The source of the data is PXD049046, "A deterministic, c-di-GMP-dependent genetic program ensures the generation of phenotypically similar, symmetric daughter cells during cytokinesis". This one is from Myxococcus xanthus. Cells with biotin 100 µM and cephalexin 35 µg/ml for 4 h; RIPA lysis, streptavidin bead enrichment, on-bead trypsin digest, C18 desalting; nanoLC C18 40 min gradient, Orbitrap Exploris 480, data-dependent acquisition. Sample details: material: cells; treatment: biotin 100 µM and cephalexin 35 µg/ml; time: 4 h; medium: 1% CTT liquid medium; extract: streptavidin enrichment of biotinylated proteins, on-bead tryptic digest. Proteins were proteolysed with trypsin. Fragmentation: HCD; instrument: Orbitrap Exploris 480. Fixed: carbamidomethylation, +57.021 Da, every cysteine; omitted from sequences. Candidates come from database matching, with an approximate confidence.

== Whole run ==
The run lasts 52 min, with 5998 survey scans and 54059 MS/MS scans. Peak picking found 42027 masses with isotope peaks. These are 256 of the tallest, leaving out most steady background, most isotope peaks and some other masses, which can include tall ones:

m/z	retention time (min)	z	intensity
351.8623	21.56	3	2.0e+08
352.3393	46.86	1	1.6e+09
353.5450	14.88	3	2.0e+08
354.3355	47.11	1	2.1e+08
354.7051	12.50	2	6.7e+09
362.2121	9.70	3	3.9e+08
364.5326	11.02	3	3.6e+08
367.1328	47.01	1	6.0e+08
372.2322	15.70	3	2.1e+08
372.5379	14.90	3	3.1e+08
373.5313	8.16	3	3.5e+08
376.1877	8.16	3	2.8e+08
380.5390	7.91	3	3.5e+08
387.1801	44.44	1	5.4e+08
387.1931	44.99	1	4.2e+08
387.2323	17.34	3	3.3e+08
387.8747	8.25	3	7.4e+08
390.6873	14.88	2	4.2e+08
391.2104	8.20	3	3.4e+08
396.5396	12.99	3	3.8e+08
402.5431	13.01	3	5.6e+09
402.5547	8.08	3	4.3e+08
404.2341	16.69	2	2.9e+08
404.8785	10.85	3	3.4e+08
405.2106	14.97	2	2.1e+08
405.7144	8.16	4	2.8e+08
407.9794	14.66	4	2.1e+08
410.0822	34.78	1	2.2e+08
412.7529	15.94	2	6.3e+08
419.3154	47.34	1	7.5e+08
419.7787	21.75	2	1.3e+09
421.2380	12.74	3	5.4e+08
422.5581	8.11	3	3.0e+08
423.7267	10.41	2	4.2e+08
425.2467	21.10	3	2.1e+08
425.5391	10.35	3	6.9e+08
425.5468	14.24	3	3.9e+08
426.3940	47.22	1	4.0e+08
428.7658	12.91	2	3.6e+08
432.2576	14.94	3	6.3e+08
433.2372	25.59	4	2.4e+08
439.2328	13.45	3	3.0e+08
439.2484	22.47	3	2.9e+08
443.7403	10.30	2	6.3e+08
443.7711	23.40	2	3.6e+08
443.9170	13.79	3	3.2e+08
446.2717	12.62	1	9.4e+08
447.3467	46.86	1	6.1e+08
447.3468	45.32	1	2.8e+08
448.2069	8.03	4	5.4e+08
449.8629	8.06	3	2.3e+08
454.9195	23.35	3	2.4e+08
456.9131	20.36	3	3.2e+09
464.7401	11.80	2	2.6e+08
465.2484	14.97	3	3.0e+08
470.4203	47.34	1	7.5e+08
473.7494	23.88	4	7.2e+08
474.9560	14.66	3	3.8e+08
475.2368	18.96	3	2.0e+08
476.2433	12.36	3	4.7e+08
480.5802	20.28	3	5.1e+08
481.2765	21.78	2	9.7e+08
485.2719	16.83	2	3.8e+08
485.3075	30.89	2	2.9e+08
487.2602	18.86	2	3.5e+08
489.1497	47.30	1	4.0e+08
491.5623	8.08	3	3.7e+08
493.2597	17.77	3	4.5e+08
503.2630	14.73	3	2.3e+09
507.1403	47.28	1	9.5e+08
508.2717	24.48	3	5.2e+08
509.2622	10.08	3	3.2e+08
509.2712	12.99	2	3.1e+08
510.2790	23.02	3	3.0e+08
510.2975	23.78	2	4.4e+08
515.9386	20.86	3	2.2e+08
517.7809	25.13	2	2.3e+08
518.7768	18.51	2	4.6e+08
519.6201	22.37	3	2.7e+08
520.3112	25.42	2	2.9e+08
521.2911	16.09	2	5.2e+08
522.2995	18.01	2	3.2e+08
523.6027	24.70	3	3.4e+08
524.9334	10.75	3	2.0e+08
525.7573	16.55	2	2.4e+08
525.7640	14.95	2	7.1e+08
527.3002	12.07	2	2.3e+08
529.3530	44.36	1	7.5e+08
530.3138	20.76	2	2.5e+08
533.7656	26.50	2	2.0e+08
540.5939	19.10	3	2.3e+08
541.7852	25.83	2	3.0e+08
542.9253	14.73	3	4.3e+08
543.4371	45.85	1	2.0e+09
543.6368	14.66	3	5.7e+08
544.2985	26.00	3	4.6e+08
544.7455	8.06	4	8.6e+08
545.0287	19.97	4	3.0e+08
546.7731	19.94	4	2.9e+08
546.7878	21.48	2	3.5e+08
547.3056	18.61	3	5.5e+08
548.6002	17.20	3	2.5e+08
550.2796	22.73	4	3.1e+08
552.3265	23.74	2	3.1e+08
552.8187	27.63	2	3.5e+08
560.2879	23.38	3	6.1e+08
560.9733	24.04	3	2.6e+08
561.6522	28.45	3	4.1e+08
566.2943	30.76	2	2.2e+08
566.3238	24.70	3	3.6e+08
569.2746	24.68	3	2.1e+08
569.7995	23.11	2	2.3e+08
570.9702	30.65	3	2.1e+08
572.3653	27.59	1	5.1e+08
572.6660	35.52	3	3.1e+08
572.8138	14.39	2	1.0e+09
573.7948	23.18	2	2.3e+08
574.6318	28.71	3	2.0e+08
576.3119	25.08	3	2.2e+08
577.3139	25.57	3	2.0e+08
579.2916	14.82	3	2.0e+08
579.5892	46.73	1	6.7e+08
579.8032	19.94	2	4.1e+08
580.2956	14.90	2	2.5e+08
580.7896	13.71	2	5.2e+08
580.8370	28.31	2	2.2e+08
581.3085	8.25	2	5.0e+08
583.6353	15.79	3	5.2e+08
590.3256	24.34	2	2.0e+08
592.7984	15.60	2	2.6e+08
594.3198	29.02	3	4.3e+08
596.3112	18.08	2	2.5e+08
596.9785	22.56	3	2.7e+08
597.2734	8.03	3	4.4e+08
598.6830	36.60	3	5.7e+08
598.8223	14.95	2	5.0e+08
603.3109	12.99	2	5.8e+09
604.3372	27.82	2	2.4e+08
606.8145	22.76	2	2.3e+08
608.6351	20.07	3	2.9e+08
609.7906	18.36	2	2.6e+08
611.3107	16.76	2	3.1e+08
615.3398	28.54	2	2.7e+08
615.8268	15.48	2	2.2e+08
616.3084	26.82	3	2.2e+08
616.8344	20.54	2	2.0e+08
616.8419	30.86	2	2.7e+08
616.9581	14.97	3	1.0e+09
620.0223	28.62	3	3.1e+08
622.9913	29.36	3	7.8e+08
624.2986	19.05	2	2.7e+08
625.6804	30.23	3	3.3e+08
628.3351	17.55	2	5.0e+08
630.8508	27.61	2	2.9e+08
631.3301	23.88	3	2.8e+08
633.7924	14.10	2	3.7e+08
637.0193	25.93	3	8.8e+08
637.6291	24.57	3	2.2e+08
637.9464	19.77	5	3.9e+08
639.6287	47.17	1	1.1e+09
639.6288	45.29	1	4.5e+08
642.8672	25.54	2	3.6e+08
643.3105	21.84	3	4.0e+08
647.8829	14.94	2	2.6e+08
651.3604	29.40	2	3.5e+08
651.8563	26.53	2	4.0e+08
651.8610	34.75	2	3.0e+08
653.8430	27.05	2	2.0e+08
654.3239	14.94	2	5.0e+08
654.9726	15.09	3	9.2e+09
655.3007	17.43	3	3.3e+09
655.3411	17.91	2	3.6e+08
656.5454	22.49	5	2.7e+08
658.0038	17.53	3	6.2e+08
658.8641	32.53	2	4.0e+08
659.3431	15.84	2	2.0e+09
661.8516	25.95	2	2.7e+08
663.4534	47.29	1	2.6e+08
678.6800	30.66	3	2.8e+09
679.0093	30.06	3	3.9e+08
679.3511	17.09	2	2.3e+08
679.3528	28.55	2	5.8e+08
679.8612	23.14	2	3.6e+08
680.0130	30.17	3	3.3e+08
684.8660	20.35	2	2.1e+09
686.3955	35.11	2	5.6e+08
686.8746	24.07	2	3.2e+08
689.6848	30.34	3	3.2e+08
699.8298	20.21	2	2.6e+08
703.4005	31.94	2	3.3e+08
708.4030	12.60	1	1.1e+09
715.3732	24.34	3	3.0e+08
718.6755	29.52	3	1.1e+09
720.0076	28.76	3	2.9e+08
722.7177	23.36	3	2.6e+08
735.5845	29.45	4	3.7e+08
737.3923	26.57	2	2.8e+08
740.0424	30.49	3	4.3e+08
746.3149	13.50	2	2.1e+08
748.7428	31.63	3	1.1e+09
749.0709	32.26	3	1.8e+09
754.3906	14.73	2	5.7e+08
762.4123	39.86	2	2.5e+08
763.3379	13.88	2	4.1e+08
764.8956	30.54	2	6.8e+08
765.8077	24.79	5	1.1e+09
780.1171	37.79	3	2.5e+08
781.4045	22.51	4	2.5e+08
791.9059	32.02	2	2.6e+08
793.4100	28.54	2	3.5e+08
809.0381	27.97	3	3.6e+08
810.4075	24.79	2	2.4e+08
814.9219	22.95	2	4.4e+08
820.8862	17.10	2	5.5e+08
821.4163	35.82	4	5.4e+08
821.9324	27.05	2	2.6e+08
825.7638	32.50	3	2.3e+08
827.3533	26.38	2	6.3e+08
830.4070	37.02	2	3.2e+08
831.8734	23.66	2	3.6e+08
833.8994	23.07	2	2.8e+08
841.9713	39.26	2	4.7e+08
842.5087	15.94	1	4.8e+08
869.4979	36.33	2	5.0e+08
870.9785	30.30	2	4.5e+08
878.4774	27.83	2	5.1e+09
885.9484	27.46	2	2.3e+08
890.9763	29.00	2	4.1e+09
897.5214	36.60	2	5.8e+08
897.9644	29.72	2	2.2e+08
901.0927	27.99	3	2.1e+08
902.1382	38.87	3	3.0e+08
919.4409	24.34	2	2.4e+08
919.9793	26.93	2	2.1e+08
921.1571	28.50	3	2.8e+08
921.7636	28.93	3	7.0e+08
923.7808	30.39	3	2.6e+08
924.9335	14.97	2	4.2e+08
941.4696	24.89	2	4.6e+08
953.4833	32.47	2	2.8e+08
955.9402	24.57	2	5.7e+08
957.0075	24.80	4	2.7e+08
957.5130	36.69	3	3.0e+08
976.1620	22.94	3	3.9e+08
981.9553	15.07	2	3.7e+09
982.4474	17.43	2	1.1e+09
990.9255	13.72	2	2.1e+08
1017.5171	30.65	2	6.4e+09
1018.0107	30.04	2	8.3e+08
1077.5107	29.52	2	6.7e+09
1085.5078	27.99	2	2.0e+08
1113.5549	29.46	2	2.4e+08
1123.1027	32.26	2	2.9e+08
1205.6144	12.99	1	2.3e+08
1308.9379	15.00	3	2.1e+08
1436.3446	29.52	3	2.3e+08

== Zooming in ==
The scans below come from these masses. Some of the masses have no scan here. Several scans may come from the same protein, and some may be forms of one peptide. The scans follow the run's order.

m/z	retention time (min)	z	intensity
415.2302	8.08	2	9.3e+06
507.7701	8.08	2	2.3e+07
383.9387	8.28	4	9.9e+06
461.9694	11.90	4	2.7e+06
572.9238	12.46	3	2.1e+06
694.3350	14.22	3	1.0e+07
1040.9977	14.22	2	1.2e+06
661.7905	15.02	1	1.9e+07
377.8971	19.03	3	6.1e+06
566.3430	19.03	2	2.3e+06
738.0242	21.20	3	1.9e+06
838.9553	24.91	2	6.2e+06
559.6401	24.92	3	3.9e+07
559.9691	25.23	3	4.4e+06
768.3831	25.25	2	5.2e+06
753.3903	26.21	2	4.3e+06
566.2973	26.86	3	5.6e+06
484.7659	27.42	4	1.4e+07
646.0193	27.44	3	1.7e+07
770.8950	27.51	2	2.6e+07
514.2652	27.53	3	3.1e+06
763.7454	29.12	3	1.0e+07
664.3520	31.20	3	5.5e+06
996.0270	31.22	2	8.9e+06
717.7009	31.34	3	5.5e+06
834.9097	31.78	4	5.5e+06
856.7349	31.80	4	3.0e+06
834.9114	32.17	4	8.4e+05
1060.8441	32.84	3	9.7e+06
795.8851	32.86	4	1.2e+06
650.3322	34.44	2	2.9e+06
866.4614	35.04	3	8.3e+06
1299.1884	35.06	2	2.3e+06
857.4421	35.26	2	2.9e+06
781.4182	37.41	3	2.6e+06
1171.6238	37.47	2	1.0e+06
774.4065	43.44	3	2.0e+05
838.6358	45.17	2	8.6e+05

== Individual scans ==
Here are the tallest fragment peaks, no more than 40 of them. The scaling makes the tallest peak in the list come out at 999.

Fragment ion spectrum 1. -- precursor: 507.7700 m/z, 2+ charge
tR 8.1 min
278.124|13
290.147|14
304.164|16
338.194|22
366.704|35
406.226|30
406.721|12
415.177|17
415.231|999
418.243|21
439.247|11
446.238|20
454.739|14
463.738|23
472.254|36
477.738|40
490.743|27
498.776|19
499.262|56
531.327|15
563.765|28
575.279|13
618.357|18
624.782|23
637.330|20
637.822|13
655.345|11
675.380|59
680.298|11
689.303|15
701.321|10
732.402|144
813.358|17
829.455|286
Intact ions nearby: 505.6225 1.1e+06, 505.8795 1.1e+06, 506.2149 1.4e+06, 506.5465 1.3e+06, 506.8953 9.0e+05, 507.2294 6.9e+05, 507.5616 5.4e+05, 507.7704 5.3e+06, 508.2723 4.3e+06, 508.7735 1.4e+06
Peak assignments:
- y8++, 415.23
- y8, 829.46
- y7, 732.40
- y6, 675.38
- precursor-NH3++, 499.26
- y9++, 472.25
- y7++, 366.70
- y8-H2O++, 406.23
- y9-NH3++, 463.74
- y6++, 338.19
- y3, 418.24
- y5, 618.36
- y4, 531.33
- y2, 290.15
- y8-NH3++, 406.72
Top candidate: ANPGGSIKDR
Probability correct: 0.99
Source protein: Cysteine synthase (cysK, Q1DC00)

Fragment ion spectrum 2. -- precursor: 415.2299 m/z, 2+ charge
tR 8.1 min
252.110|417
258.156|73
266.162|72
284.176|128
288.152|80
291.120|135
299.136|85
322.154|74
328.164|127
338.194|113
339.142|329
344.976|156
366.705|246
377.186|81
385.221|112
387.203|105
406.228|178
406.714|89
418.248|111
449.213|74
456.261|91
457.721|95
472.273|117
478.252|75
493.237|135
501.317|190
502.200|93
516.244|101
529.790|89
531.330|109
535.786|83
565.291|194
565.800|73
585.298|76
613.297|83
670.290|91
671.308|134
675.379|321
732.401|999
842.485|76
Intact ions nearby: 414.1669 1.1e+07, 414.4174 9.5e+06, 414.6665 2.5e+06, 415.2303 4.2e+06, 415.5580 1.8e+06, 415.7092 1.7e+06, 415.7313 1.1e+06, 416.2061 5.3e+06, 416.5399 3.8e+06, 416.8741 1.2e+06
Relative to scan 1, the neutral mass is about 185.08 Da lighter. The two peak together, so the shorter may have broken off the longer in the ion source. The peaks in common include scan 1's y4, y6, y6++, y7 and y7++.
Peak assignments:
- y7, 732.40
- y6, 675.38
- y7++, 366.71
- precursor-H2O++, 406.23
- y6++, 338.19
- y4, 531.33
- precursor-NH3++, 406.71
- b4, 299.14
Top candidate: PGGSIKDR
Probability correct: 0.95
Source protein: Cysteine synthase (cysK, Q1DC00)

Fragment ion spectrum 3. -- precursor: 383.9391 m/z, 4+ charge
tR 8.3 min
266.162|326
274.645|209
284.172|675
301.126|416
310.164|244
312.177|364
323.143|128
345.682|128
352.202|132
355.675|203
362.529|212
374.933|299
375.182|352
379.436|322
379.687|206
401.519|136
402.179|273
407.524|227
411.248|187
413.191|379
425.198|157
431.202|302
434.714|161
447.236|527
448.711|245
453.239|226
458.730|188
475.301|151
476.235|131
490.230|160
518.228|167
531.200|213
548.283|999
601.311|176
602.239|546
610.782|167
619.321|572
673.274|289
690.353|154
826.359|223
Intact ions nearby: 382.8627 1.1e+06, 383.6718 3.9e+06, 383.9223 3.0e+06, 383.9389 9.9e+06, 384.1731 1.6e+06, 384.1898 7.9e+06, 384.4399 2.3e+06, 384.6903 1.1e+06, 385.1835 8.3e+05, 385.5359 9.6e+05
Peak assignments:
- y4, 548.28
- y2, 284.17
- y5, 619.32
- y3, 447.24
- b8-H2O++, 413.19
- y2-H2O, 266.16
- precursor-H2O++++, 379.44
- y12+++, 431.20
- int TYH, 402.18
- b9-H2O++, 448.71
- y5++, 310.16
- y11+++, 407.52
- b8-NH3, 826.36
- y4++, 274.65
- precursor-H2O++++ isotope, 379.69
- b7-H2O++, 355.68
- y5-H2O, 601.31
- y9++, 518.23
- y11++, 610.78
- y6, 690.35
- b4-H2O, 352.20
- y6++, 345.68
Top candidate: QLAGKDDDAATYHK
Probability correct: 0.99
Source protein: Acyl-CoA dehydrogenase (MXAN_4671, Q1D3D6)

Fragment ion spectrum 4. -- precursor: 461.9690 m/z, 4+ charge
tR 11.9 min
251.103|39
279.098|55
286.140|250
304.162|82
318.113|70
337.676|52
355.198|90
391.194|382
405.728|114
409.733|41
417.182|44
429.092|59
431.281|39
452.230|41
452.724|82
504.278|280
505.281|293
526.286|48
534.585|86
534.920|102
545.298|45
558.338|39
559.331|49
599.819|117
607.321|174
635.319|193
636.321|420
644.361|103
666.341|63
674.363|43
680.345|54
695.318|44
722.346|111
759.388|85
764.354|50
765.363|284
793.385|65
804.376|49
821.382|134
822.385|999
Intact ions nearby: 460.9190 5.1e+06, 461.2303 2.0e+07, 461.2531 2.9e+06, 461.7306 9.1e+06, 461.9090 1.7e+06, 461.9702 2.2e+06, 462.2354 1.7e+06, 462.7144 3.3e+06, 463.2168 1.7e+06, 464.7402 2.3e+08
Peak assignments:
- y12++, 722.35
- y14+++ isotope, 534.92
- y14+++, 534.59
- y5-NH3++, 304.16
Top candidate: GSVSADHPDHAFYEGKK
Probability correct: 0.60
Source protein: Acyl-CoA dehydrogenase (MXAN_4671, Q1D3D6), if the peptide is right
Looks chimeric with: VGEMISER, 2+, precursor 460.73. Ions: b3 286.14, y3 391.19, b4 417.18, y4 504.28, y5 635.32, y7 821.38

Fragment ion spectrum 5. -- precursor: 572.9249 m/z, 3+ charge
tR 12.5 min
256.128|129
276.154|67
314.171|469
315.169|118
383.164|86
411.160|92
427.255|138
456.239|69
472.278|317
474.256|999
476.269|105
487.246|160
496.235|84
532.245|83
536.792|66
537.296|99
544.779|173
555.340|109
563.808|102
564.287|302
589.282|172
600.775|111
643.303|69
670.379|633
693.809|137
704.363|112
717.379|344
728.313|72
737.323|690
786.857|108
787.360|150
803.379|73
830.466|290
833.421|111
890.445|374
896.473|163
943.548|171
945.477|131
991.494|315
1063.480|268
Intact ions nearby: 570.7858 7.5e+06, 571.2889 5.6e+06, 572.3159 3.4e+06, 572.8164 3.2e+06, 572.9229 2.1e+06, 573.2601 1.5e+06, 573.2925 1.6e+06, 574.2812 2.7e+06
Peak assignments:
- y13++, 737.32
- y9, 1063.48
- y14++ isotope, 787.36
- y12++, 693.81
- y3-H2O, 315.17
- y10++, 600.78
- y14++, 786.86
- int SADH, 411.16
- y4, 496.24
- y9++, 532.25
- y13-H2O++, 728.31
- y5, 643.30
Top candidate: GSVSADHPDHAFYEGK
Probability correct: 0.90
Source protein: Acyl-CoA dehydrogenase (MXAN_4671, Q1D3D6)
Looks chimeric with: AELLKDPETK, 2+, precursor 572.31. Ions: b3 314.17, b4 427.26, y4 474.26, y5 589.28, b6 670.38, y6 717.38, y7 830.47, b8 896.47, y8 943.55

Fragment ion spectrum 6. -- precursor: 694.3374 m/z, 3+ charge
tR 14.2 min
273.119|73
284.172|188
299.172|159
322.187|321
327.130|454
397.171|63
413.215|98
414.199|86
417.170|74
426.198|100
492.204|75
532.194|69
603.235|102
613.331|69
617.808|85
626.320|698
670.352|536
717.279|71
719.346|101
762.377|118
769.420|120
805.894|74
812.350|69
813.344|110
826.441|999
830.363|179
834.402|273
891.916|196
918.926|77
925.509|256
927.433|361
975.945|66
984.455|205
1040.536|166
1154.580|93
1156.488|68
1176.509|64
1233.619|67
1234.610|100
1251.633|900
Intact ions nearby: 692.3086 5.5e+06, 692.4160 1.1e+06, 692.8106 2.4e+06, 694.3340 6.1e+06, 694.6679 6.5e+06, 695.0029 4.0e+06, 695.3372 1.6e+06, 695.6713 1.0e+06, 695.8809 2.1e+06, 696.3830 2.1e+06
Peak assignments:
- y8, 826.44
- y12, 1251.63
- y12++, 626.32
- y6, 670.35
- int PND, 327.13
- y17++, 834.40
- y9, 925.51
- y20++, 984.46
- y18++, 891.92
- y2, 284.17
- b9, 830.36
- y10, 1040.54
- b3, 299.17
- y7, 769.42
- y15++, 762.38
- b9-NH3, 813.34
- int PNDV, 426.20
- y12-NH3, 1234.61
- y3, 413.22
- y11, 1154.58
- b4, 414.20
- y12-NH3++, 617.81
- y19-NH3++, 918.93
- y16++, 805.89
- int SGQ, 273.12
- b9-H2O, 812.35
- y5, 613.33
- b12, 1156.49
- y12-H2O, 1233.62
- y20-NH3++, 975.95
- b4-NH3, 397.17
Top candidate: INADGSSGQPNDVGVGSIEHK
Probability correct: 0.99
Source protein: Acyl-CoA dehydrogenase (MXAN_4671, Q1D3D6)

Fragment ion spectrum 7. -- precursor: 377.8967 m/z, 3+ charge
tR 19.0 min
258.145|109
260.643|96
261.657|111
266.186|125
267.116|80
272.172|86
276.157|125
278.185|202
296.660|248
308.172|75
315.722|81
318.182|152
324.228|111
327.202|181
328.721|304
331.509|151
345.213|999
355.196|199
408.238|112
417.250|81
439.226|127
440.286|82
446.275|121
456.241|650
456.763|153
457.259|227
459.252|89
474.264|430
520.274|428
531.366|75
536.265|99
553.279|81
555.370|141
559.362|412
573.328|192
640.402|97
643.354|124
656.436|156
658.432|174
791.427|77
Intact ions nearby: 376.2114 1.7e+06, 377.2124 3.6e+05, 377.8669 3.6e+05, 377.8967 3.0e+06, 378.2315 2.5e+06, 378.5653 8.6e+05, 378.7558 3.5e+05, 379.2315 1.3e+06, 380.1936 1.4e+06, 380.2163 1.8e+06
Peak assignments:
- y3, 345.21
- y4-H2O, 456.24
- y4, 474.26
- b5, 559.36
- y5, 573.33
- y3-H2O, 327.20
- b6, 658.43
- int VFA, 318.18
- int KVFA, 446.28
- b3-NH3, 324.23
- int VFAV, 417.25
- y7, 791.43
- a5, 531.37
Top candidate: LKVFAVEPTK
Probability correct: 0.90
Source protein: Cysteine synthase (cysK, Q1DC00)

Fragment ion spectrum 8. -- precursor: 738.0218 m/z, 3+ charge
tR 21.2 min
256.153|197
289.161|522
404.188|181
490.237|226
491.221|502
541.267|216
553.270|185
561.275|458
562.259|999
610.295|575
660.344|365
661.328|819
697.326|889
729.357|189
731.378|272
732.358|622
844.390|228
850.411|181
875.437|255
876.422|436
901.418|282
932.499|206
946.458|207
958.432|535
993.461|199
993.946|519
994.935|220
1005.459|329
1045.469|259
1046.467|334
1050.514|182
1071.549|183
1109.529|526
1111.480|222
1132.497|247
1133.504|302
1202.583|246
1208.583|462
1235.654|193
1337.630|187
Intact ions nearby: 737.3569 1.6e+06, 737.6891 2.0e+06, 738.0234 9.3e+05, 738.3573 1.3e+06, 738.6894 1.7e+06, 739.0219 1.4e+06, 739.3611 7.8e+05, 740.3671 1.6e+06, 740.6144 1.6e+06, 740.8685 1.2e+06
Peak assignments:
- precursor-NH3+++, 732.36
- b9, 1109.53
- y3, 289.16
- b10, 1208.58
- y6, 561.28
- y7, 660.34
- y8, 731.38
- y10, 875.44
- y5, 490.24
- b8, 946.46
- y19++, 993.46
- b11, 1337.63
Top candidate: LIEDGRFDYVEGSAVASNGGR
Probability correct: 0.90
Source protein: Oxygen-dependent FAD-linked oxidoreductase (MXAN_6144, Q1CZ98)

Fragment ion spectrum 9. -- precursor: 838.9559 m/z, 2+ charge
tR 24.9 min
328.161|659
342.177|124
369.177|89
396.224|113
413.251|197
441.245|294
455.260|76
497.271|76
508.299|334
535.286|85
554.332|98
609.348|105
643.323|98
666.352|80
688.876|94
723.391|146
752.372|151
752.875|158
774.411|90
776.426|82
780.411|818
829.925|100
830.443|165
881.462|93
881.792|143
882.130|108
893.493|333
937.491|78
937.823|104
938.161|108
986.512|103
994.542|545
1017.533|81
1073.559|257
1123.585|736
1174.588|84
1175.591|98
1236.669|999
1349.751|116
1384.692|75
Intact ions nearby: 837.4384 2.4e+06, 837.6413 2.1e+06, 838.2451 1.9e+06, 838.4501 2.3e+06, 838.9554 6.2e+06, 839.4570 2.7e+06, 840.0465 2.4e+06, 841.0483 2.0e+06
Peak assignments:
- y11, 1236.67
- y7, 780.41
- y10, 1123.59
- b3, 328.16
- y9, 994.54
- y4, 508.30
- y8, 893.49
- b4, 441.25
- a4, 413.25
- precursor-NH3++, 830.44
- y6, 723.39
- int NNI, 342.18
- y12, 1349.75
- y5, 609.35
- b5, 554.33
- b6-NH3, 666.35
- b9-NH3, 937.49
- int NNIL, 455.26
Top candidate: VNNILETIGNTPHVR
Probability correct: 0.99
Source protein: Cysteine synthase (cysK, Q1DC00)

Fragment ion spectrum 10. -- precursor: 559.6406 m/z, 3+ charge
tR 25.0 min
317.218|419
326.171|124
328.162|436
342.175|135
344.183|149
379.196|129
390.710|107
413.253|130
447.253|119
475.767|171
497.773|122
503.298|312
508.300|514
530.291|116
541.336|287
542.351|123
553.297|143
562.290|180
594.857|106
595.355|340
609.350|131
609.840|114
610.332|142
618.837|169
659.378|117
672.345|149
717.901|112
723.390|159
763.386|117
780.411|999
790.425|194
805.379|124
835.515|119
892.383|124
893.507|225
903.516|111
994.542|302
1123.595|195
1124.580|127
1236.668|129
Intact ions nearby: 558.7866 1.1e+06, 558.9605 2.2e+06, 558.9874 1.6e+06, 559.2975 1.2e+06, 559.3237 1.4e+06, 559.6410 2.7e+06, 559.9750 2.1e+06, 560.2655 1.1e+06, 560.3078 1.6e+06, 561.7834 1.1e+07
Same neutral mass as scan 9, in a different charge state and at about the same time. Recurring here: scan 9's y4, y5, y6, y7, y8, y9, y10 and y11.
Peak assignments:
- y7, 780.41
- y4, 508.30
- b3, 328.16
- y9, 994.54
- y8, 893.51
- y10, 1123.60
- y10++, 562.29
- y11++, 618.84
- y6, 723.39
- int LET, 344.18
- y10-H2O++, 553.30
- y11-NH3++, 610.33
- int NNI, 342.18
- y5, 609.35
- y11, 1236.67
- int LET-H2O, 326.17
- y9++, 497.77
- y8++, 447.25
- y7-NH3, 763.39
- y11-H2O++, 609.84
- y7++, 390.71
Top candidate: VNNILETIGNTPHVR
Probability correct: 0.99
Source protein: Cysteine synthase (cysK, Q1DC00)

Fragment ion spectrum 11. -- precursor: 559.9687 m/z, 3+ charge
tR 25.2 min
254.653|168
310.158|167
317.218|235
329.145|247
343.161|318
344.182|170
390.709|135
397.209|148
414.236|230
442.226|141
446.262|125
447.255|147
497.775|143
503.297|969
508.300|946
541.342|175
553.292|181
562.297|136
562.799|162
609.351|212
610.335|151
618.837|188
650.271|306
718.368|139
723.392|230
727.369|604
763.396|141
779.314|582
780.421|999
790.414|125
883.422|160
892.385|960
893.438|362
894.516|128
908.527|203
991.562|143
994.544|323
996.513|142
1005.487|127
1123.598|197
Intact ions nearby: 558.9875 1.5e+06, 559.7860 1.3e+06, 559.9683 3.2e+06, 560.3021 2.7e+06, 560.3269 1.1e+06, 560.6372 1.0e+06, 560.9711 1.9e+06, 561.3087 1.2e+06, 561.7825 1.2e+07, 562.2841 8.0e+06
Against scan 10, the neutral mass is about 0.98 Da heavier. The peaks in common include scan 10's y7, y7++, y8++, y9, y9++, y10, y10++ and y11++. Moved by the same mass: scan 10's b3 to 329.15.
Peak assignments:
- y7, 780.42
- y4, 508.30
- y9, 994.54
- int N[Deamidated]NI, 343.16
- b3, 329.15
- y6, 723.39
- a4, 414.24
- y5, 609.35
- y10, 1123.60
- y11++, 618.84
- y10-H2O++, 553.29
- int LET, 344.18
- y4++, 254.65
- y10++ isotope, 562.80
- y11-NH3++, 610.34
- y8++, 447.26
- y9++, 497.78
- b4, 442.23
- y7-NH3, 763.40
- y10++, 562.30
- y7++, 390.71
Top candidate: VN[Deamidated]NILETIGNTPHVR
Probability correct: 0.70
Alternative assignments: VNN[Deamidated]ILETIGNTPHVR (0.30)
The fragments leave the site open.
Source protein: Cysteine synthase (cysK, Q1DC00)

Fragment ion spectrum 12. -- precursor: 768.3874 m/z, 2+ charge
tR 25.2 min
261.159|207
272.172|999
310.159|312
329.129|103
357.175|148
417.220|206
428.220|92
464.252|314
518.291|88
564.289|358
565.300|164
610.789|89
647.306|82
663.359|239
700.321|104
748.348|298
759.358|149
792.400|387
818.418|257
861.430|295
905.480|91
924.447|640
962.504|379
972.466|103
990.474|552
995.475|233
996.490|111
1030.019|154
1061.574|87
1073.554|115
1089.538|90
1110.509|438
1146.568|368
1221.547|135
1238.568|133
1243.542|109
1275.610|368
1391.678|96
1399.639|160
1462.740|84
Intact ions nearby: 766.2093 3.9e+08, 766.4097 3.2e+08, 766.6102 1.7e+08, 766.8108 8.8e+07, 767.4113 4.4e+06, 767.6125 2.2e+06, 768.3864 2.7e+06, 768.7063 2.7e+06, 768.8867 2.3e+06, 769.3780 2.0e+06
Peak assignments:
- y8, 990.47
- y10, 1146.57
- y11, 1275.61
- y6, 748.35
- y7, 861.43
- b2, 261.16
- y8-H2O, 972.47
- y9, 1089.54
- y5, 647.31
Top candidate: FLEGVELTEDEVR
Probability correct: 0.90
Source protein: Elongation factor G 2 (fusA2, Q1D777)
Looks chimeric with: NMTLSASHASQDVGIEVFGQGR, 3+, precursor 768.71. Ions: y4 417.22, y5 564.29, y6 663.36, y7 792.40, y8 905.48, y9 962.50, y10 1061.57, b12 1243.54

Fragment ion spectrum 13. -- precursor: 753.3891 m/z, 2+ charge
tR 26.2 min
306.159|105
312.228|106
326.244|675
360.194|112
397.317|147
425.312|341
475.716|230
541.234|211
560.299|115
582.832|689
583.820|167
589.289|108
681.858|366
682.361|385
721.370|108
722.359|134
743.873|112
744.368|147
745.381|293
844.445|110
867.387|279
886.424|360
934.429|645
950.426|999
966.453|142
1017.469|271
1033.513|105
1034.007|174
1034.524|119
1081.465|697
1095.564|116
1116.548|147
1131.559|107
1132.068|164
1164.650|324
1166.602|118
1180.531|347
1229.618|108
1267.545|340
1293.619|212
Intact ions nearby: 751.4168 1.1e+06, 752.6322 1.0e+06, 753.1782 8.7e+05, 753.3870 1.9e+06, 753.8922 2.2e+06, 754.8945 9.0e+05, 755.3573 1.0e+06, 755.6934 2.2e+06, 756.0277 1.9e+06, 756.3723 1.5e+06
Peak assignments:
- y8, 950.43
- y9, 1081.47
- b3, 326.24
- y8-CH4SO, 886.42
- y10, 1180.53
- b4, 425.31
- y9-CH4SO, 1017.47
- y8++, 475.72
- y11, 1293.62
- y9++, 541.23
- a4, 397.32
- y11-CH4SO, 1229.62
- int VLV, 312.23
Top candidate: LVLVMPESM[Oxidation]SVER
Probability correct: 0.85
Source protein: Cysteine synthase (cysK, Q1DC00)

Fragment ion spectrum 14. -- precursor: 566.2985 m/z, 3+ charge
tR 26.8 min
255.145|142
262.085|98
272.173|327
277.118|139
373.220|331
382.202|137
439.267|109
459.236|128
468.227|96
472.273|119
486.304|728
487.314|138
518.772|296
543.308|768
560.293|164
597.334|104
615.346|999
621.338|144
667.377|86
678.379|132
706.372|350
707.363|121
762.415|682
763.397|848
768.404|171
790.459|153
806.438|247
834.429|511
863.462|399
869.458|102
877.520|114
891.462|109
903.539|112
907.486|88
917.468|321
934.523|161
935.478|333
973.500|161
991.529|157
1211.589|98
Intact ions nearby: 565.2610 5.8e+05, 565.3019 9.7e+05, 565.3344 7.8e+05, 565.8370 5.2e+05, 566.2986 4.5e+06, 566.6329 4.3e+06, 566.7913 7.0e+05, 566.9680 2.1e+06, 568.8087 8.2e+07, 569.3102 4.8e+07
Peak assignments:
- y5, 615.35
- b7, 763.40
- b5, 543.31
- y4, 486.30
- y6, 762.42
- b8, 834.43
- y7, 863.46
- b6, 706.37
- b9, 935.48
- y3, 373.22
- y2, 272.17
- b9-H2O, 917.47
- a8, 806.44
- precursor-H2O+++, 560.29
- y9, 991.53
- y2-NH3, 255.15
- int FE, 277.12
- b7++, 382.20
- a6, 678.38
- b9-H2O++, 459.24
- b4, 472.27
- y5-H2O, 597.33
- b11, 1211.59
- a9, 907.49
Top candidate: RLMAAYGATFELTPR
Probability correct: 0.99
Source protein: Cysteine synthase (cysK, Q1DC00)

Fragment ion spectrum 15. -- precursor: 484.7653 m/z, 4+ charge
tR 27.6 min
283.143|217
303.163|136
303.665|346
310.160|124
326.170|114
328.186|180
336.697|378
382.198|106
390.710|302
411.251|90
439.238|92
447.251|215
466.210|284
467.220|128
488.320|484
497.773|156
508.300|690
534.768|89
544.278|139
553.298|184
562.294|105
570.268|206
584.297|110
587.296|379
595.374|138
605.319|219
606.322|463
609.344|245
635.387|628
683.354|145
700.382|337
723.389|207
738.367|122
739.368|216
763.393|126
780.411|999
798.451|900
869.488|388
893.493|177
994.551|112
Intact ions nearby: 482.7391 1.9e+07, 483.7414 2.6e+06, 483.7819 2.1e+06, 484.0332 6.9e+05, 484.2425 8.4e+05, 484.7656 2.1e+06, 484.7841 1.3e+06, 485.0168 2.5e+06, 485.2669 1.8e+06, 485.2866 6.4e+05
Relative to scan 10, this peptide measures about 259.13 Da heavier. Shared peaks include that scan's y6, y7, y7++, y8, y8++, y9, y9++ and y10++. Moved by the same mass: scan 10's b3 to 587.30 (b5 here).
Peak assignments:
- y7, 780.41
- y4, 508.30
- b5, 587.30
- b6, 700.38
- y7++, 390.71
- y5, 609.34
- y8++, 447.25
- y6, 723.39
- b5-NH3, 570.27
- y10-H2O++, 553.30
- y8, 893.49
- y9++, 497.77
- b6-NH3, 683.35
- y9, 994.55
- y7-NH3++, 382.20
- y10++, 562.29
- y3, 411.25
Top candidate: MKVNNILETIGNTPHVR
Probability correct: 0.99
Source protein: Cysteine synthase (cysK, Q1DC00)

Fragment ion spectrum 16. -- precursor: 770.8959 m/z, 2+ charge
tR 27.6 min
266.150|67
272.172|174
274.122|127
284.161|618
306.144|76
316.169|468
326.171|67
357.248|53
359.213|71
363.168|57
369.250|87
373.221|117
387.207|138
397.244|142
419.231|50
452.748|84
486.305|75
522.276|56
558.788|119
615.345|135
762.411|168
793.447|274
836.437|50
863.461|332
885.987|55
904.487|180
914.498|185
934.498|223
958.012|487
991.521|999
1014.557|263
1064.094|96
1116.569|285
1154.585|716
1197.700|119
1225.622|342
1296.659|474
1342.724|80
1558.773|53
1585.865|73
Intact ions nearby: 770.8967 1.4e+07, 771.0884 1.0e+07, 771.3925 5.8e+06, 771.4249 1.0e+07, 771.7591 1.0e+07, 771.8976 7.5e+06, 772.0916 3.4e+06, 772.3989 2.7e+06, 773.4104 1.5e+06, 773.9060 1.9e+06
Compared with scan 14, the neutral mass is about 156.10 Da lighter. The peaks in common include that scan's y2, y3, y4, y5, y6, y7 and y9. Shifted by that mass: scan 14's b4 to 316.17 (b3 here), b5 to 387.21 (b4 here).
Peak assignments:
- y9, 991.52
- y10, 1154.59
- y12, 1296.66
- b3, 316.17
- y11, 1225.62
- y7, 863.46
- y8, 934.50
- y2, 272.17
- y6, 762.41
- b4, 387.21
- y5, 615.35
- int MAA, 274.12
- y3, 373.22
- int AAY, 306.14
- y4, 486.31
- a4, 359.21
- int AAYG, 363.17
Top candidate: LMAAYGATFELTPR
Probability correct: 0.99
Source protein: Cysteine synthase (cysK, Q1DC00)
Looks chimeric with: SPVISGGQPGPHPIQGIGAGFIPK, 3+, precursor 771.09. Ions: b3 284.16, y3 357.25, b4 397.24, y12 1197.70

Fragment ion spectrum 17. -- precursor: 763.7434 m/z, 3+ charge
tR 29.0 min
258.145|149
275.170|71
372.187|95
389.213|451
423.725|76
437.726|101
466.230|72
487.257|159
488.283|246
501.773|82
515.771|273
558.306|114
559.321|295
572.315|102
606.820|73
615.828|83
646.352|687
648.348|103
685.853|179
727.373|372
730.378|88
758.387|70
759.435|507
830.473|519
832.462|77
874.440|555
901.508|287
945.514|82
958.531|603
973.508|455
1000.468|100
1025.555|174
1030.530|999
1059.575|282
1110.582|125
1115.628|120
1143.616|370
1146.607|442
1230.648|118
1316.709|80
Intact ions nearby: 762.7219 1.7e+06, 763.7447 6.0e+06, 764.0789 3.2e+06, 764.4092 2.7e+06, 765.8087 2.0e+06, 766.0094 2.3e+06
Peak assignments:
- b10, 1030.53
- y6, 646.35
- y10, 958.53
- b8, 874.44
- y8, 830.47
- y7, 759.44
- b9, 973.51
- y3, 389.21
- y12, 1146.61
- b7, 727.37
- b11, 1143.62
- y5, 559.32
- y9, 901.51
- y11, 1059.58
- b10++, 515.77
- y4, 488.28
- b14-H2O++, 685.85
- b9++, 487.26
- y2-NH3, 258.15
- b12, 1230.65
- b11++, 572.32
- b8++, 437.73
- y3-NH3, 372.19
- b15++, 730.38
- b12++, 615.83
- a9, 945.51
- y14, 1316.71
- b12-H2O++, 606.82
- y2, 275.17
Top candidate: AAREEGIFVGISTGAALSAVNQK
Probability correct: 0.99
Source protein: Cysteine synthase (cysK, Q1DC00)

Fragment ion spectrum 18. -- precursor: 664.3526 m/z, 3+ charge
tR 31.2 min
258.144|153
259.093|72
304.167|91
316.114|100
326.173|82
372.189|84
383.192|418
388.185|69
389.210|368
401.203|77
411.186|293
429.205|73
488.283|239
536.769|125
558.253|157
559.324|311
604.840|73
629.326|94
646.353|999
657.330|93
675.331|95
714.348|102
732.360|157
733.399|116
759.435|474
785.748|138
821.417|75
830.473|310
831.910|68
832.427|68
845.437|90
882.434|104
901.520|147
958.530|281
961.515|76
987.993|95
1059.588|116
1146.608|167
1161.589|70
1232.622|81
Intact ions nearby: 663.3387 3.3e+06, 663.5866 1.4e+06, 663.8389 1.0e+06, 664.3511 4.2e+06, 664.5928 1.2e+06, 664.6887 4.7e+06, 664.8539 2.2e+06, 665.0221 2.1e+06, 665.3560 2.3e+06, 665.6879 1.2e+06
Compared with scan 17, the neutral mass is about 298.17 Da lighter. Shared peaks include that scan's y5, y6, y7, y8, y9, y10, y11 and y12. Shifted by that mass: that scan's b7 to 429.21 (b4 here), b9 to 675.33 (b6 here), b10 to 732.36 (b7 here), b11 to 845.44 (b8 here).
Peak assignments:
- y6, 646.35
- y7, 759.44
- y3, 389.21
- y5, 559.32
- y8, 830.47
- b4-H2O, 411.19
- y10, 958.53
- y4, 488.28
- y12, 1146.61
- b5-H2O, 558.25
- b7, 732.36
- y2-NH3, 258.14
- y9, 901.52
- y11, 1059.59
- b7-H2O, 714.35
- b3, 316.11
- b6, 675.33
- y6-NH3, 629.33
- b6-H2O, 657.33
- int FVG, 304.17
- b8, 845.44
- y3-NH3, 372.19
- b13, 1232.62
- a4, 401.20
- b4, 429.21
- b2, 259.09
- b12, 1161.59
Top candidate: EEGIFVGISTGAALSAVNQK
Probability correct: 0.99
Source protein: Cysteine synthase (cysK, Q1DC00)

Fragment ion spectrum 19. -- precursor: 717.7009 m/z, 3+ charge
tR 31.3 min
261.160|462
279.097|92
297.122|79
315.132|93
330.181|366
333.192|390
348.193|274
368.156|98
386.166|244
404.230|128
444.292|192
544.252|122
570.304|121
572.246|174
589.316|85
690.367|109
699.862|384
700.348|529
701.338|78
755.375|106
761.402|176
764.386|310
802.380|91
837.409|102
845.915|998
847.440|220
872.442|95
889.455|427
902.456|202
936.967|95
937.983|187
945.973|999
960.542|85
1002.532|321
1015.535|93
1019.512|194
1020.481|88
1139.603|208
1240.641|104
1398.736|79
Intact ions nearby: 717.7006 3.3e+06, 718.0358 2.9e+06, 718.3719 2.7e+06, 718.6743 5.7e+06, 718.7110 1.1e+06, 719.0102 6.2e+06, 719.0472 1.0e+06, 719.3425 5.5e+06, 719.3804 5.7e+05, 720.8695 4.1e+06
Peak assignments:
- y17++, 945.97
- y15++, 845.92
- b2, 261.16
- y8, 889.46
- y13++, 699.86
- b3-H2O, 330.18
- y9, 1002.53
- y14++, 764.39
- b3, 348.19
- y10, 1139.60
- y16++, 902.46
- y18++, 1019.51
- y4, 444.29
- y7, 761.40
- y10++, 570.30
- y6, 690.37
- y14-H2O++, 755.38
- y11, 1240.64
- y15-NH3++, 837.41
- y17-H2O++, 936.97
- y8-NH3, 872.44
- y13, 1398.74
Top candidate: IFSIYEGTTHIQAMDLVGR
Probability correct: 0.99
Source protein: Acyl-CoA dehydrogenase (MXAN_4671, Q1D3D6)

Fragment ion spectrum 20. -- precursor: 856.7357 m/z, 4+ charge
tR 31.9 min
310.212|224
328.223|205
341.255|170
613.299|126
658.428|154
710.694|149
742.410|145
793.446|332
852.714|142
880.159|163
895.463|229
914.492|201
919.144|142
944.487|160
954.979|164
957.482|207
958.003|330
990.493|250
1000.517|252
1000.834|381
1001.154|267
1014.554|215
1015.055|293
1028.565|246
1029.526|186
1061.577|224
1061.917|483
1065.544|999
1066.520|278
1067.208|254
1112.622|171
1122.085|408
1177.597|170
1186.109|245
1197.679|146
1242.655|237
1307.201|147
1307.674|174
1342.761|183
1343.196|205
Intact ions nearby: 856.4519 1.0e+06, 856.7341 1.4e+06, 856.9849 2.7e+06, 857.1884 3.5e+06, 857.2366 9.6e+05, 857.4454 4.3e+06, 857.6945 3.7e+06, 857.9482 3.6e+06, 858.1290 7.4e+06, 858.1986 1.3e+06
Peak assignments:
- y32+++ isotope, 1061.92
- y16++, 793.45
- y20++, 958.00
- y21++ isotope, 1015.06
- y31+++, 1028.57
- y32+++, 1061.58
- int PVI, 310.21
- y21++, 1014.55
- y19++, 914.49
- y23++, 1112.62
- b3, 341.26
- b6, 658.43
- y12, 1197.68
Top candidate: LKVFAVEPTKSPVISGGQPGPHPIQGIGAGFIPK
Probability correct: 0.90
Source protein: Cysteine synthase (cysK, Q1DC00)

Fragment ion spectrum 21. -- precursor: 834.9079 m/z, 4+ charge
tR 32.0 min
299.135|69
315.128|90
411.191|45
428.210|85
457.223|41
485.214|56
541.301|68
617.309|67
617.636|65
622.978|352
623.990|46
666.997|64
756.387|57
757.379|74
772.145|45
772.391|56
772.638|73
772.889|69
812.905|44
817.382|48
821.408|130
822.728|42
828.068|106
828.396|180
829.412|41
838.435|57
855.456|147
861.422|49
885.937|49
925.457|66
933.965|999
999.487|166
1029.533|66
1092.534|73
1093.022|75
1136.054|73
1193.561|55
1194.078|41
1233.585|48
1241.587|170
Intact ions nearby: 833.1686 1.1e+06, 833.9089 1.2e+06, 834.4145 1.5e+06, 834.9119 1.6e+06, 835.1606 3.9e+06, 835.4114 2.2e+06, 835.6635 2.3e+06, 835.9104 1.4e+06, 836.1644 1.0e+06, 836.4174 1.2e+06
Peak assignments:
- y15++, 933.97
- y15+++, 622.98
- y20+++ isotope, 828.40
- y20++, 1241.59
- y16++, 999.49
- b8, 855.46
- y13++, 821.41
- y20+++, 828.07
- b3, 315.13
- b4, 428.21
- y12++, 757.38
- y17++, 1092.53
- y18++, 1136.05
- int PNS, 299.14
- b5, 541.30
- y15-NH3++, 925.46
- b8-NH3, 838.44
- b7, 756.39
- int PNSW, 485.21
- b4-NH3, 411.19
- y13-NH3++, 812.91
Top candidate: ANELLSQVPNSWMPQQFENEANIEVHRR
Probability correct: 0.90
Source protein: Cysteine synthase (cysK, Q1DC00)

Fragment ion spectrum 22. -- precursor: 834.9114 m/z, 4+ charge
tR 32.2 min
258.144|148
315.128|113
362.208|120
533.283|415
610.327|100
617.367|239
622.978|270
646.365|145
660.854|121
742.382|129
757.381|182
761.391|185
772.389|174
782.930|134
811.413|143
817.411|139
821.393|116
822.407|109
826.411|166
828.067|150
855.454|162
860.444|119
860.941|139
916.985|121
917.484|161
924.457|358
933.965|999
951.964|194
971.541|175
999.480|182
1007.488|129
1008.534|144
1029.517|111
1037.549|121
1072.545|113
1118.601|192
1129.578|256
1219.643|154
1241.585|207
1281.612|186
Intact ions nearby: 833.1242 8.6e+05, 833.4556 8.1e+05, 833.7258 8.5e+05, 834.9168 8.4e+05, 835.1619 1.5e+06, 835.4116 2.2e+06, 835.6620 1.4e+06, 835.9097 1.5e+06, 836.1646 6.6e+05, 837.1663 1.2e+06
Same precursor as scan 21 and at about the same time. Recurring here: that scan's b8, y12++, y13++, y15++, y15+++, y16++, y20++ and y20+++.
Peak assignments:
- y15++, 933.97
- y15+++, 622.98
- y20++, 1241.59
- y12++, 757.38
- y16++, 999.48
- b8, 855.45
- y10-H2O, 1219.64
- y20+++, 828.07
- y13++, 821.39
- b3, 315.13
- b6-H2O, 610.33
Top candidate: ANELLSQVPNSWMPQQFENEANIEVHRR
Probability correct: 0.60
Source protein: Cysteine synthase (cysK, Q1DC00), if the peptide is right

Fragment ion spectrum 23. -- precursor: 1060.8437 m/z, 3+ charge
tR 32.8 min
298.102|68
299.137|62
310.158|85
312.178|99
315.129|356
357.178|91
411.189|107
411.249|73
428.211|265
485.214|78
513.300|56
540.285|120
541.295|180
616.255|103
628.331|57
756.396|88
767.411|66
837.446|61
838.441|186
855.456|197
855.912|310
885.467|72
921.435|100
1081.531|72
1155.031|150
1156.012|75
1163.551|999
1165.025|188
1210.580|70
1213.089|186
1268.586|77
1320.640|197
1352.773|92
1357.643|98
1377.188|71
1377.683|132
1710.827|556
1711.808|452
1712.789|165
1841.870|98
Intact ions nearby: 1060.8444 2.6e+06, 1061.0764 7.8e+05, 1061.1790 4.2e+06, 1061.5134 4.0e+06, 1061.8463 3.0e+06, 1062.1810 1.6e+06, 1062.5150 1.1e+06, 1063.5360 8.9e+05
Against scan 21, the neutral mass is about 156.09 Da lighter. Recurring here: scan 21's b3, b4, b5, b7 and b8. Shifted by that mass, divided by the ion's charge: that scan's y15++ to 855.91 (y14++ here), y16++ to 921.44 (y15++ here), y20++ to 1163.55 (y19++ here).
Peak assignments:
- y19++, 1163.55
- y14, 1710.83
- b3, 315.13
- y14++, 855.91
- b4, 428.21
- y22++, 1320.64
- b8, 855.46
- y7, 838.44
- y20++, 1213.09
- b5, 541.30
- y19-NH3++, 1155.03
- y4, 540.29
- b4-NH3, 411.19
- int PNSWM, 616.26
- y15++, 921.44
- y2, 312.18
- y15, 1841.87
- y11, 1357.64
- int NEL, 357.18
- b7, 756.40
- int PNSW, 485.21
- y21-NH3++, 1268.59
- y3, 411.25
- y9, 1081.53
- y10, 1210.58
- b3-NH3, 298.10
- y6, 767.41
- int PNS, 299.14
- b8-H2O, 837.45
- b6, 628.33
- a5, 513.30
Top candidate: ANELLSQVPNSWMPQQFENEANIEVHR
Probability correct: 0.99
Source protein: Cysteine synthase (cysK, Q1DC00)

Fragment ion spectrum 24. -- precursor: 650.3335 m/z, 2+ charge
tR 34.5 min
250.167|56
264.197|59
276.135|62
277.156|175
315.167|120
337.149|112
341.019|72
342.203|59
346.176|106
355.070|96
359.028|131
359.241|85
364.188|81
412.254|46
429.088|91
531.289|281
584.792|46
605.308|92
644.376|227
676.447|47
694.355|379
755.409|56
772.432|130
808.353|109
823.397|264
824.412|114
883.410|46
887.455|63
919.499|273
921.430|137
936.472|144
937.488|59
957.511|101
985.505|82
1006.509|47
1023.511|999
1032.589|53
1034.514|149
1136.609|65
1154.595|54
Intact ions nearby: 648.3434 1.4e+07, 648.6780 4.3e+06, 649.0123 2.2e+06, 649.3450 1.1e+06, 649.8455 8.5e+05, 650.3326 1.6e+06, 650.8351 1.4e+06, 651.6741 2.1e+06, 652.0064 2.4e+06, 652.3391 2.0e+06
Peak assignments:
- y9, 1023.51
- y7, 823.40
- b2, 277.16
- y8, 936.47
- y3, 315.17
- b3-H2O, 346.18
- a8, 957.51
- b8, 985.51
- b3, 364.19
- y10, 1136.61
Top candidate: YLSIEPLFPAQ + a sodium ion in place of a proton (+21.982 Da) (site open)
Probability correct: 0.90
Source protein: Cysteine synthase (cysK, Q1DC00)

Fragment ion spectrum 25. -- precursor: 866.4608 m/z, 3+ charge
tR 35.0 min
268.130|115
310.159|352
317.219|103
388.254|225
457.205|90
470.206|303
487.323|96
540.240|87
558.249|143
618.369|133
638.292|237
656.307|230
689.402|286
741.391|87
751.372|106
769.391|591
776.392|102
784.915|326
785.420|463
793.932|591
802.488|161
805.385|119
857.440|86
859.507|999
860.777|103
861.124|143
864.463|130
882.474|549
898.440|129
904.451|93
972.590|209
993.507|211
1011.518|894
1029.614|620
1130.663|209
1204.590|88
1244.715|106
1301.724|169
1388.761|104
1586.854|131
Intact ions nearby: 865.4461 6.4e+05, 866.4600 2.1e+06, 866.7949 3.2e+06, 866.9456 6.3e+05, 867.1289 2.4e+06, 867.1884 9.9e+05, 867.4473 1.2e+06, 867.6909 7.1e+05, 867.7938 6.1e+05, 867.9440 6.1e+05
Peak assignments:
- y9, 859.51
- b7, 1011.52
- y11, 1029.61
- b5, 769.39
- y17++, 793.93
- b6, 882.47
- y17-NH3++, 785.42
- b2, 470.21
- y7, 689.40
- b4-H2O, 638.29
- b4, 656.31
- y4, 388.25
- b7-H2O, 993.51
- y10, 972.59
- y12, 1130.66
- y14, 1301.72
- y8, 802.49
- int PTSGNT, 558.25
- y6, 618.37
- y17, 1586.85
- b6-H2O, 864.46
- b16++, 898.44
- y13, 1244.72
- y15, 1388.76
- precursor-NH3+++, 860.78
- y3, 317.22
- y5, 487.32
- int PTSGN, 457.21
- a5, 741.39
Top candidate: K[Biotin]DSVIIEPTSGNTGIGLAMVAAVK
Probability correct: 0.90
Source protein: Cysteine synthase (cysK, Q1DC00)

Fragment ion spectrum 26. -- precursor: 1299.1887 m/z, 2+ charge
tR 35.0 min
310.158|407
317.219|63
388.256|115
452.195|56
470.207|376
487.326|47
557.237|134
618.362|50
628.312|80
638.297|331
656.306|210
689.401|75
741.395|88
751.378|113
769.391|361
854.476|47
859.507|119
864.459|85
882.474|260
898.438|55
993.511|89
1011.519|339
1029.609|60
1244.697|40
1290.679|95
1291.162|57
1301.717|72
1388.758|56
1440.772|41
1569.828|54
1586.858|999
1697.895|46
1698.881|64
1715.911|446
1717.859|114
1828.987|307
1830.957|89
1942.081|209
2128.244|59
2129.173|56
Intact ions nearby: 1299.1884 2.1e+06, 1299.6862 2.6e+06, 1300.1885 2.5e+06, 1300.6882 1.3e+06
The same neutral mass as scan 25, at another charge and at about the same time. The peaks in common include that scan's y6, y7, y9, y11, y13, y14, y15 and y17.
Peak assignments:
- y17, 1586.86
- y18, 1715.91
- b2, 470.21
- b5, 769.39
- b7, 1011.52
- b4-H2O, 638.30
- y19, 1828.99
- b6, 882.47
- b4, 656.31
- y20, 1942.08
- b3, 557.24
- y9, 859.51
- y4, 388.26
- b5-H2O, 751.38
- precursor-NH3++, 1290.68
- b7-H2O, 993.51
- a5, 741.40
- b6-H2O, 864.46
- a4, 628.31
- y7, 689.40
- y14, 1301.72
- y18-NH3, 1698.88
- y3, 317.22
- y11, 1029.61
- b2-H2O, 452.20
- y15, 1388.76
- b16++, 898.44
- y17-NH3, 1569.83
- y6, 618.36
- y5, 487.33
- a6, 854.48
- y18-H2O, 1697.90
- y13, 1244.70
Top candidate: K[Biotin]DSVIIEPTSGNTGIGLAMVAAVK
Probability correct: 0.90
Source protein: Cysteine synthase (cysK, Q1DC00)

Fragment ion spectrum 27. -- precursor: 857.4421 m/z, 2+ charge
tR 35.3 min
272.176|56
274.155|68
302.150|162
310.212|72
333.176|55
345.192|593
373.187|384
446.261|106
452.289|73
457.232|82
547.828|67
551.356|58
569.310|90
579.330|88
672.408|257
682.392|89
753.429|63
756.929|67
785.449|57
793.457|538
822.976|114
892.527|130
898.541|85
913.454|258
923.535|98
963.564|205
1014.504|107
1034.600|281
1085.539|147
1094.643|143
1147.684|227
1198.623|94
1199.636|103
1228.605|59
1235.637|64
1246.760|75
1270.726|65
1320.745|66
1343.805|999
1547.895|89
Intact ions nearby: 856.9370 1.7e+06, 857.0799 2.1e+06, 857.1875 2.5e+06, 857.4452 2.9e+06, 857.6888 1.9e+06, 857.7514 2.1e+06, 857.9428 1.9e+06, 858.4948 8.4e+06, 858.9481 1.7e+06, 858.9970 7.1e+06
Peak assignments:
- y10, 1094.64
- y8, 898.54
- y10++, 547.83
- y12, 1320.75
- b11, 1228.61
- y7, 785.45
Top candidate: MDFPEPVIDIAIEPK
Probability correct: 0.90
Source protein: Elongation factor G 2 (fusA2, Q1D777)

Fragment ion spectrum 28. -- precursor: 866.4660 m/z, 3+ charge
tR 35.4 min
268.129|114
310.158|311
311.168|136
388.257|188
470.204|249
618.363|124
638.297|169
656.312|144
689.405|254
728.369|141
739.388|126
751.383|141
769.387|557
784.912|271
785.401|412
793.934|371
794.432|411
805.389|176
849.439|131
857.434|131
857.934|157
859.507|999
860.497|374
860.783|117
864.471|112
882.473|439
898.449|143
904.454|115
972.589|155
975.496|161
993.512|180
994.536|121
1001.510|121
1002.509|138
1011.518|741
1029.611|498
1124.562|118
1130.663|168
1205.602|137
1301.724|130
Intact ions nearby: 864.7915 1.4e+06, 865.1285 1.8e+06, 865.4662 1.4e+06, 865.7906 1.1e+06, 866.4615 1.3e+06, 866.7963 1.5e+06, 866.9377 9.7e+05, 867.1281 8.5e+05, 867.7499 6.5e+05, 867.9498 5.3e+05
Same neutral mass as scan 26, in a different charge state and at about the same time. Recurring here: scan 26's b7, b16++, y4, y6, y7, y9, y11 and y14.
Peak assignments:
- y9, 859.51
- b7, 1011.52
- b5, 769.39
- y11, 1029.61
- b6, 882.47
- y17++ isotope, 794.43
- y17++, 793.93
- y7, 689.41
- b2, 470.20
- y4, 388.26
- b7-H2O, 993.51
- b4-H2O, 638.30
- y12, 1130.66
- y10, 972.59
- b4, 656.31
- b16++, 898.45
- b5-H2O, 751.38
- y18-H2O++, 849.44
- y14, 1301.72
- y6, 618.36
- precursor-NH3+++, 860.78
- b6-H2O, 864.47
Top candidate: K[Biotin]DSVIIEPTSGNTGIGLAMVAAVK
Probability correct: 0.90
Source protein: Cysteine synthase (cysK, Q1DC00)

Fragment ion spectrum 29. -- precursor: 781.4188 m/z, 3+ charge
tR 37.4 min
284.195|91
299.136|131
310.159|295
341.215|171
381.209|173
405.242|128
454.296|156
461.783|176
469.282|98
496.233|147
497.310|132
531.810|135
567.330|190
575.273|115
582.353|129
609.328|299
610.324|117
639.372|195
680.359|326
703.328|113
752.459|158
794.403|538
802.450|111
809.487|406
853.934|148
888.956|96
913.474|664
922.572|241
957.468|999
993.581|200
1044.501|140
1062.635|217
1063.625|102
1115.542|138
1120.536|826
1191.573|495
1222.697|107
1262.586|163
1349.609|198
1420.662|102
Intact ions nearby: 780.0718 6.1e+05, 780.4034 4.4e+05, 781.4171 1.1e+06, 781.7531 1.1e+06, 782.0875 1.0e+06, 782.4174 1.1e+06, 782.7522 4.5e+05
Peak assignments:
- y8, 957.47
- y9, 1120.54
- y7, 794.40
- y10, 1191.57
- b9, 809.49
- y6, 680.36
- y5, 609.33
- b10, 922.57
- b12-H2O, 1062.64
- b11, 993.58
- y12, 1349.61
- b7, 639.37
- y3, 381.21
- b4, 341.22
- y11, 1262.59
- b8, 752.46
- b5, 454.30
- y4, 496.23
- b6, 582.35
- b14, 1222.70
- b12-NH3, 1063.63
- y13, 1420.66
- b3, 284.20
Top candidate: IAVGIQGIGLASAAYYNALDYAK
Probability correct: 0.99
Source protein: Acyl-CoA dehydrogenase (MXAN_4671, Q1D3D6)

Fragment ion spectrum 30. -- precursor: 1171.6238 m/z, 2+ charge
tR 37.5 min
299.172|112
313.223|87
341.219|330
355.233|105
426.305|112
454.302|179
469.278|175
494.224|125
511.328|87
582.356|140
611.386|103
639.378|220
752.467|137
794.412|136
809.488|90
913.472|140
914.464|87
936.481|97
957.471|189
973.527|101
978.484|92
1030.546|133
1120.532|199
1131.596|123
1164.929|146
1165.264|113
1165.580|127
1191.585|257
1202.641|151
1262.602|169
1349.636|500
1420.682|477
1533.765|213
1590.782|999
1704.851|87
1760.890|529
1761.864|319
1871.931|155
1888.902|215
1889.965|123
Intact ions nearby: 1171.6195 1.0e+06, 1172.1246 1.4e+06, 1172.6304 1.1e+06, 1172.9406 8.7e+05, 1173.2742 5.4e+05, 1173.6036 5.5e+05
The same neutral mass as scan 29, in a different charge state and at about the same time. The peaks in common include scan 29's b9, y7, y8, y9, y10, y11, y12 and y13.
Peak assignments:
- y15, 1590.78
- y17, 1760.89
- y12, 1349.64
- y13, 1420.68
- b4, 341.22
- y10, 1191.59
- b7, 639.38
- y14, 1533.77
- y9, 1120.53
- y8, 957.47
- b5, 454.30
- y11, 1262.60
- y18-NH3, 1871.93
- b6, 582.36
- b8, 752.47
- y7, 794.41
- int GIQ, 299.17
- a5, 426.31
- int IGLA, 355.23
- a7, 611.39
- b9, 809.49
- a4, 313.22
Top candidate: IAVGIQGIGLASAAYYNALDYAK
Probability correct: 0.99
Source protein: Acyl-CoA dehydrogenase (MXAN_4671, Q1D3D6)

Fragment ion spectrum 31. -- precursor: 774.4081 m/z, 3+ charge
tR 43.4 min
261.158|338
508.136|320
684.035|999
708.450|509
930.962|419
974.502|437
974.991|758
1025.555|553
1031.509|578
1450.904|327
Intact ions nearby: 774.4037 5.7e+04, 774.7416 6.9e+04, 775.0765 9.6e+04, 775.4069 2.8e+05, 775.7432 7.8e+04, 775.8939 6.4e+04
Peak assignments:
- y6, 708.45
- y18++, 974.50
- y17++, 930.96
- b2, 261.16
Top candidate: IFISGGDHDMAENIIHLVLAR
Probability correct: 0.60
Source protein: Acyl-CoA dehydrogenase (MXAN_4671, Q1D3D6), if the peptide is right

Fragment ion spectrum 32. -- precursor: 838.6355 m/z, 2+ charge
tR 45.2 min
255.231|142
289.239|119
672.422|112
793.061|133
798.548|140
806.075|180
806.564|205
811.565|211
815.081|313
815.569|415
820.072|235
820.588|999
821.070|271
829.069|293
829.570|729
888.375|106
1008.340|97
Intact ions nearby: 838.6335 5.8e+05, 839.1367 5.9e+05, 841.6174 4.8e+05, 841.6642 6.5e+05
Peak assignments: -
Top candidate: no reliable match

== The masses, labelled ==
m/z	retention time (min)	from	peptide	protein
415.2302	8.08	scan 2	PGGSIKDR	cysK
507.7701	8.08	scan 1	ANPGGSIKDR	cysK
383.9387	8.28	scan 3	QLAGKDDDAATYHK	Acyl-CoA dehydrogenase (Q1D3D6)
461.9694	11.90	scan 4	GSVSADHPDHAFYEGKK (uncertain)	Acyl-CoA dehydrogenase (Q1D3D6), if the peptide is right
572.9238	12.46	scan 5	GSVSADHPDHAFYEGK	Acyl-CoA dehydrogenase (Q1D3D6)
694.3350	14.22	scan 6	INADGSSGQPNDVGVGSIEHK	Acyl-CoA dehydrogenase (Q1D3D6)
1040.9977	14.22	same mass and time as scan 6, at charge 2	INADGSSGQPNDVGVGSIEHK	Acyl-CoA dehydrogenase (Q1D3D6)
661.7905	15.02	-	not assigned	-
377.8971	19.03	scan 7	LKVFAVEPTK	cysK
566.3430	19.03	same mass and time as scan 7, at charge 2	LKVFAVEPTK	cysK
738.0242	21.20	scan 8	LIEDGRFDYVEGSAVASNGGR	Oxygen-dependent FAD-linked oxidoreductase (Q1CZ98)
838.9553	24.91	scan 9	VNNILETIGNTPHVR	cysK
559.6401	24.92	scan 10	VNNILETIGNTPHVR	cysK
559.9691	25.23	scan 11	VN[Deamidated]NILETIGNTPHVR (site uncertain)	cysK
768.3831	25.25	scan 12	FLEGVELTEDEVR	fusA2
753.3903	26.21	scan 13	LVLVMPESM[Oxidation]SVER	cysK
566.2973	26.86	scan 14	RLMAAYGATFELTPR	cysK
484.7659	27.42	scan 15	MKVNNILETIGNTPHVR	cysK
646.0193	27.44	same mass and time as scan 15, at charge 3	MKVNNILETIGNTPHVR	cysK
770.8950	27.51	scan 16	LMAAYGATFELTPR	cysK
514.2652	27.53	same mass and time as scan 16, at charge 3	LMAAYGATFELTPR	cysK
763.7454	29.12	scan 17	AAREEGIFVGISTGAALSAVNQK	cysK
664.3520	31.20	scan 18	EEGIFVGISTGAALSAVNQK	cysK
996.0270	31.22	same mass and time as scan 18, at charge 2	EEGIFVGISTGAALSAVNQK	cysK
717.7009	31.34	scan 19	IFSIYEGTTHIQAMDLVGR	Acyl-CoA dehydrogenase (Q1D3D6)
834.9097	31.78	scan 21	ANELLSQVPNSWMPQQFENEANIEVHRR	cysK
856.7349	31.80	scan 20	LKVFAVEPTKSPVISGGQPGPHPIQGIGAGFIPK	cysK
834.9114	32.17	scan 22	ANELLSQVPNSWMPQQFENEANIEVHRR (uncertain)	cysK, if the peptide is right
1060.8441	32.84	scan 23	ANELLSQVPNSWMPQQFENEANIEVHR	cysK
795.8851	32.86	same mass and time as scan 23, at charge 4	ANELLSQVPNSWMPQQFENEANIEVHR	cysK
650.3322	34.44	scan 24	YLSIEPLFPAQ plus a sodium ion in place of a proton (+21.982 Da), site not determined	cysK
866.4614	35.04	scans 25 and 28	K[Biotin]DSVIIEPTSGNTGIGLAMVAAVK	cysK
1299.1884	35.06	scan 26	K[Biotin]DSVIIEPTSGNTGIGLAMVAAVK	cysK
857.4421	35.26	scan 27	MDFPEPVIDIAIEPK	fusA2
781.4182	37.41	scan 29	IAVGIQGIGLASAAYYNALDYAK	Acyl-CoA dehydrogenase (Q1D3D6)
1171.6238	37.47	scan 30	IAVGIQGIGLASAAYYNALDYAK	Acyl-CoA dehydrogenase (Q1D3D6)
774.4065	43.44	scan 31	IFISGGDHDMAENIIHLVLAR (uncertain)	Acyl-CoA dehydrogenase (Q1D3D6), if the peptide is right
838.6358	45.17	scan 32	not assigned	-

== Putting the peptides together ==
- Scans 1, 2, 7, 9, 10, 11, 13, 14, 15, 16, 17, 18, 20, 21, 23, 24, 25, 26 and 28: 15 peptides of Cysteine synthase (cysK, Q1DC00). These scans cover residues 1-17, 35-44, 61-84, 88-100, 102-116, 127-154, 195-228, 253-275 and 296-306 of its 306 residues. Scan 22 may belong here too.
- Scans 3, 5, 6, 19, 29 and 30: 5 peptides of Acyl-CoA dehydrogenase (MXAN_4671, Q1D3D6). These scans cover residues 240-260, 304-326, 383-396, 445-463 and 559-574 of its 614 residues. Scans 4 and 31 may belong here too.
- Scans 12 and 27: 2 peptides of Elongation factor G 2 (fusA2, Q1D777). These scans cover residues 234-246 and 406-420 of its 691 residues.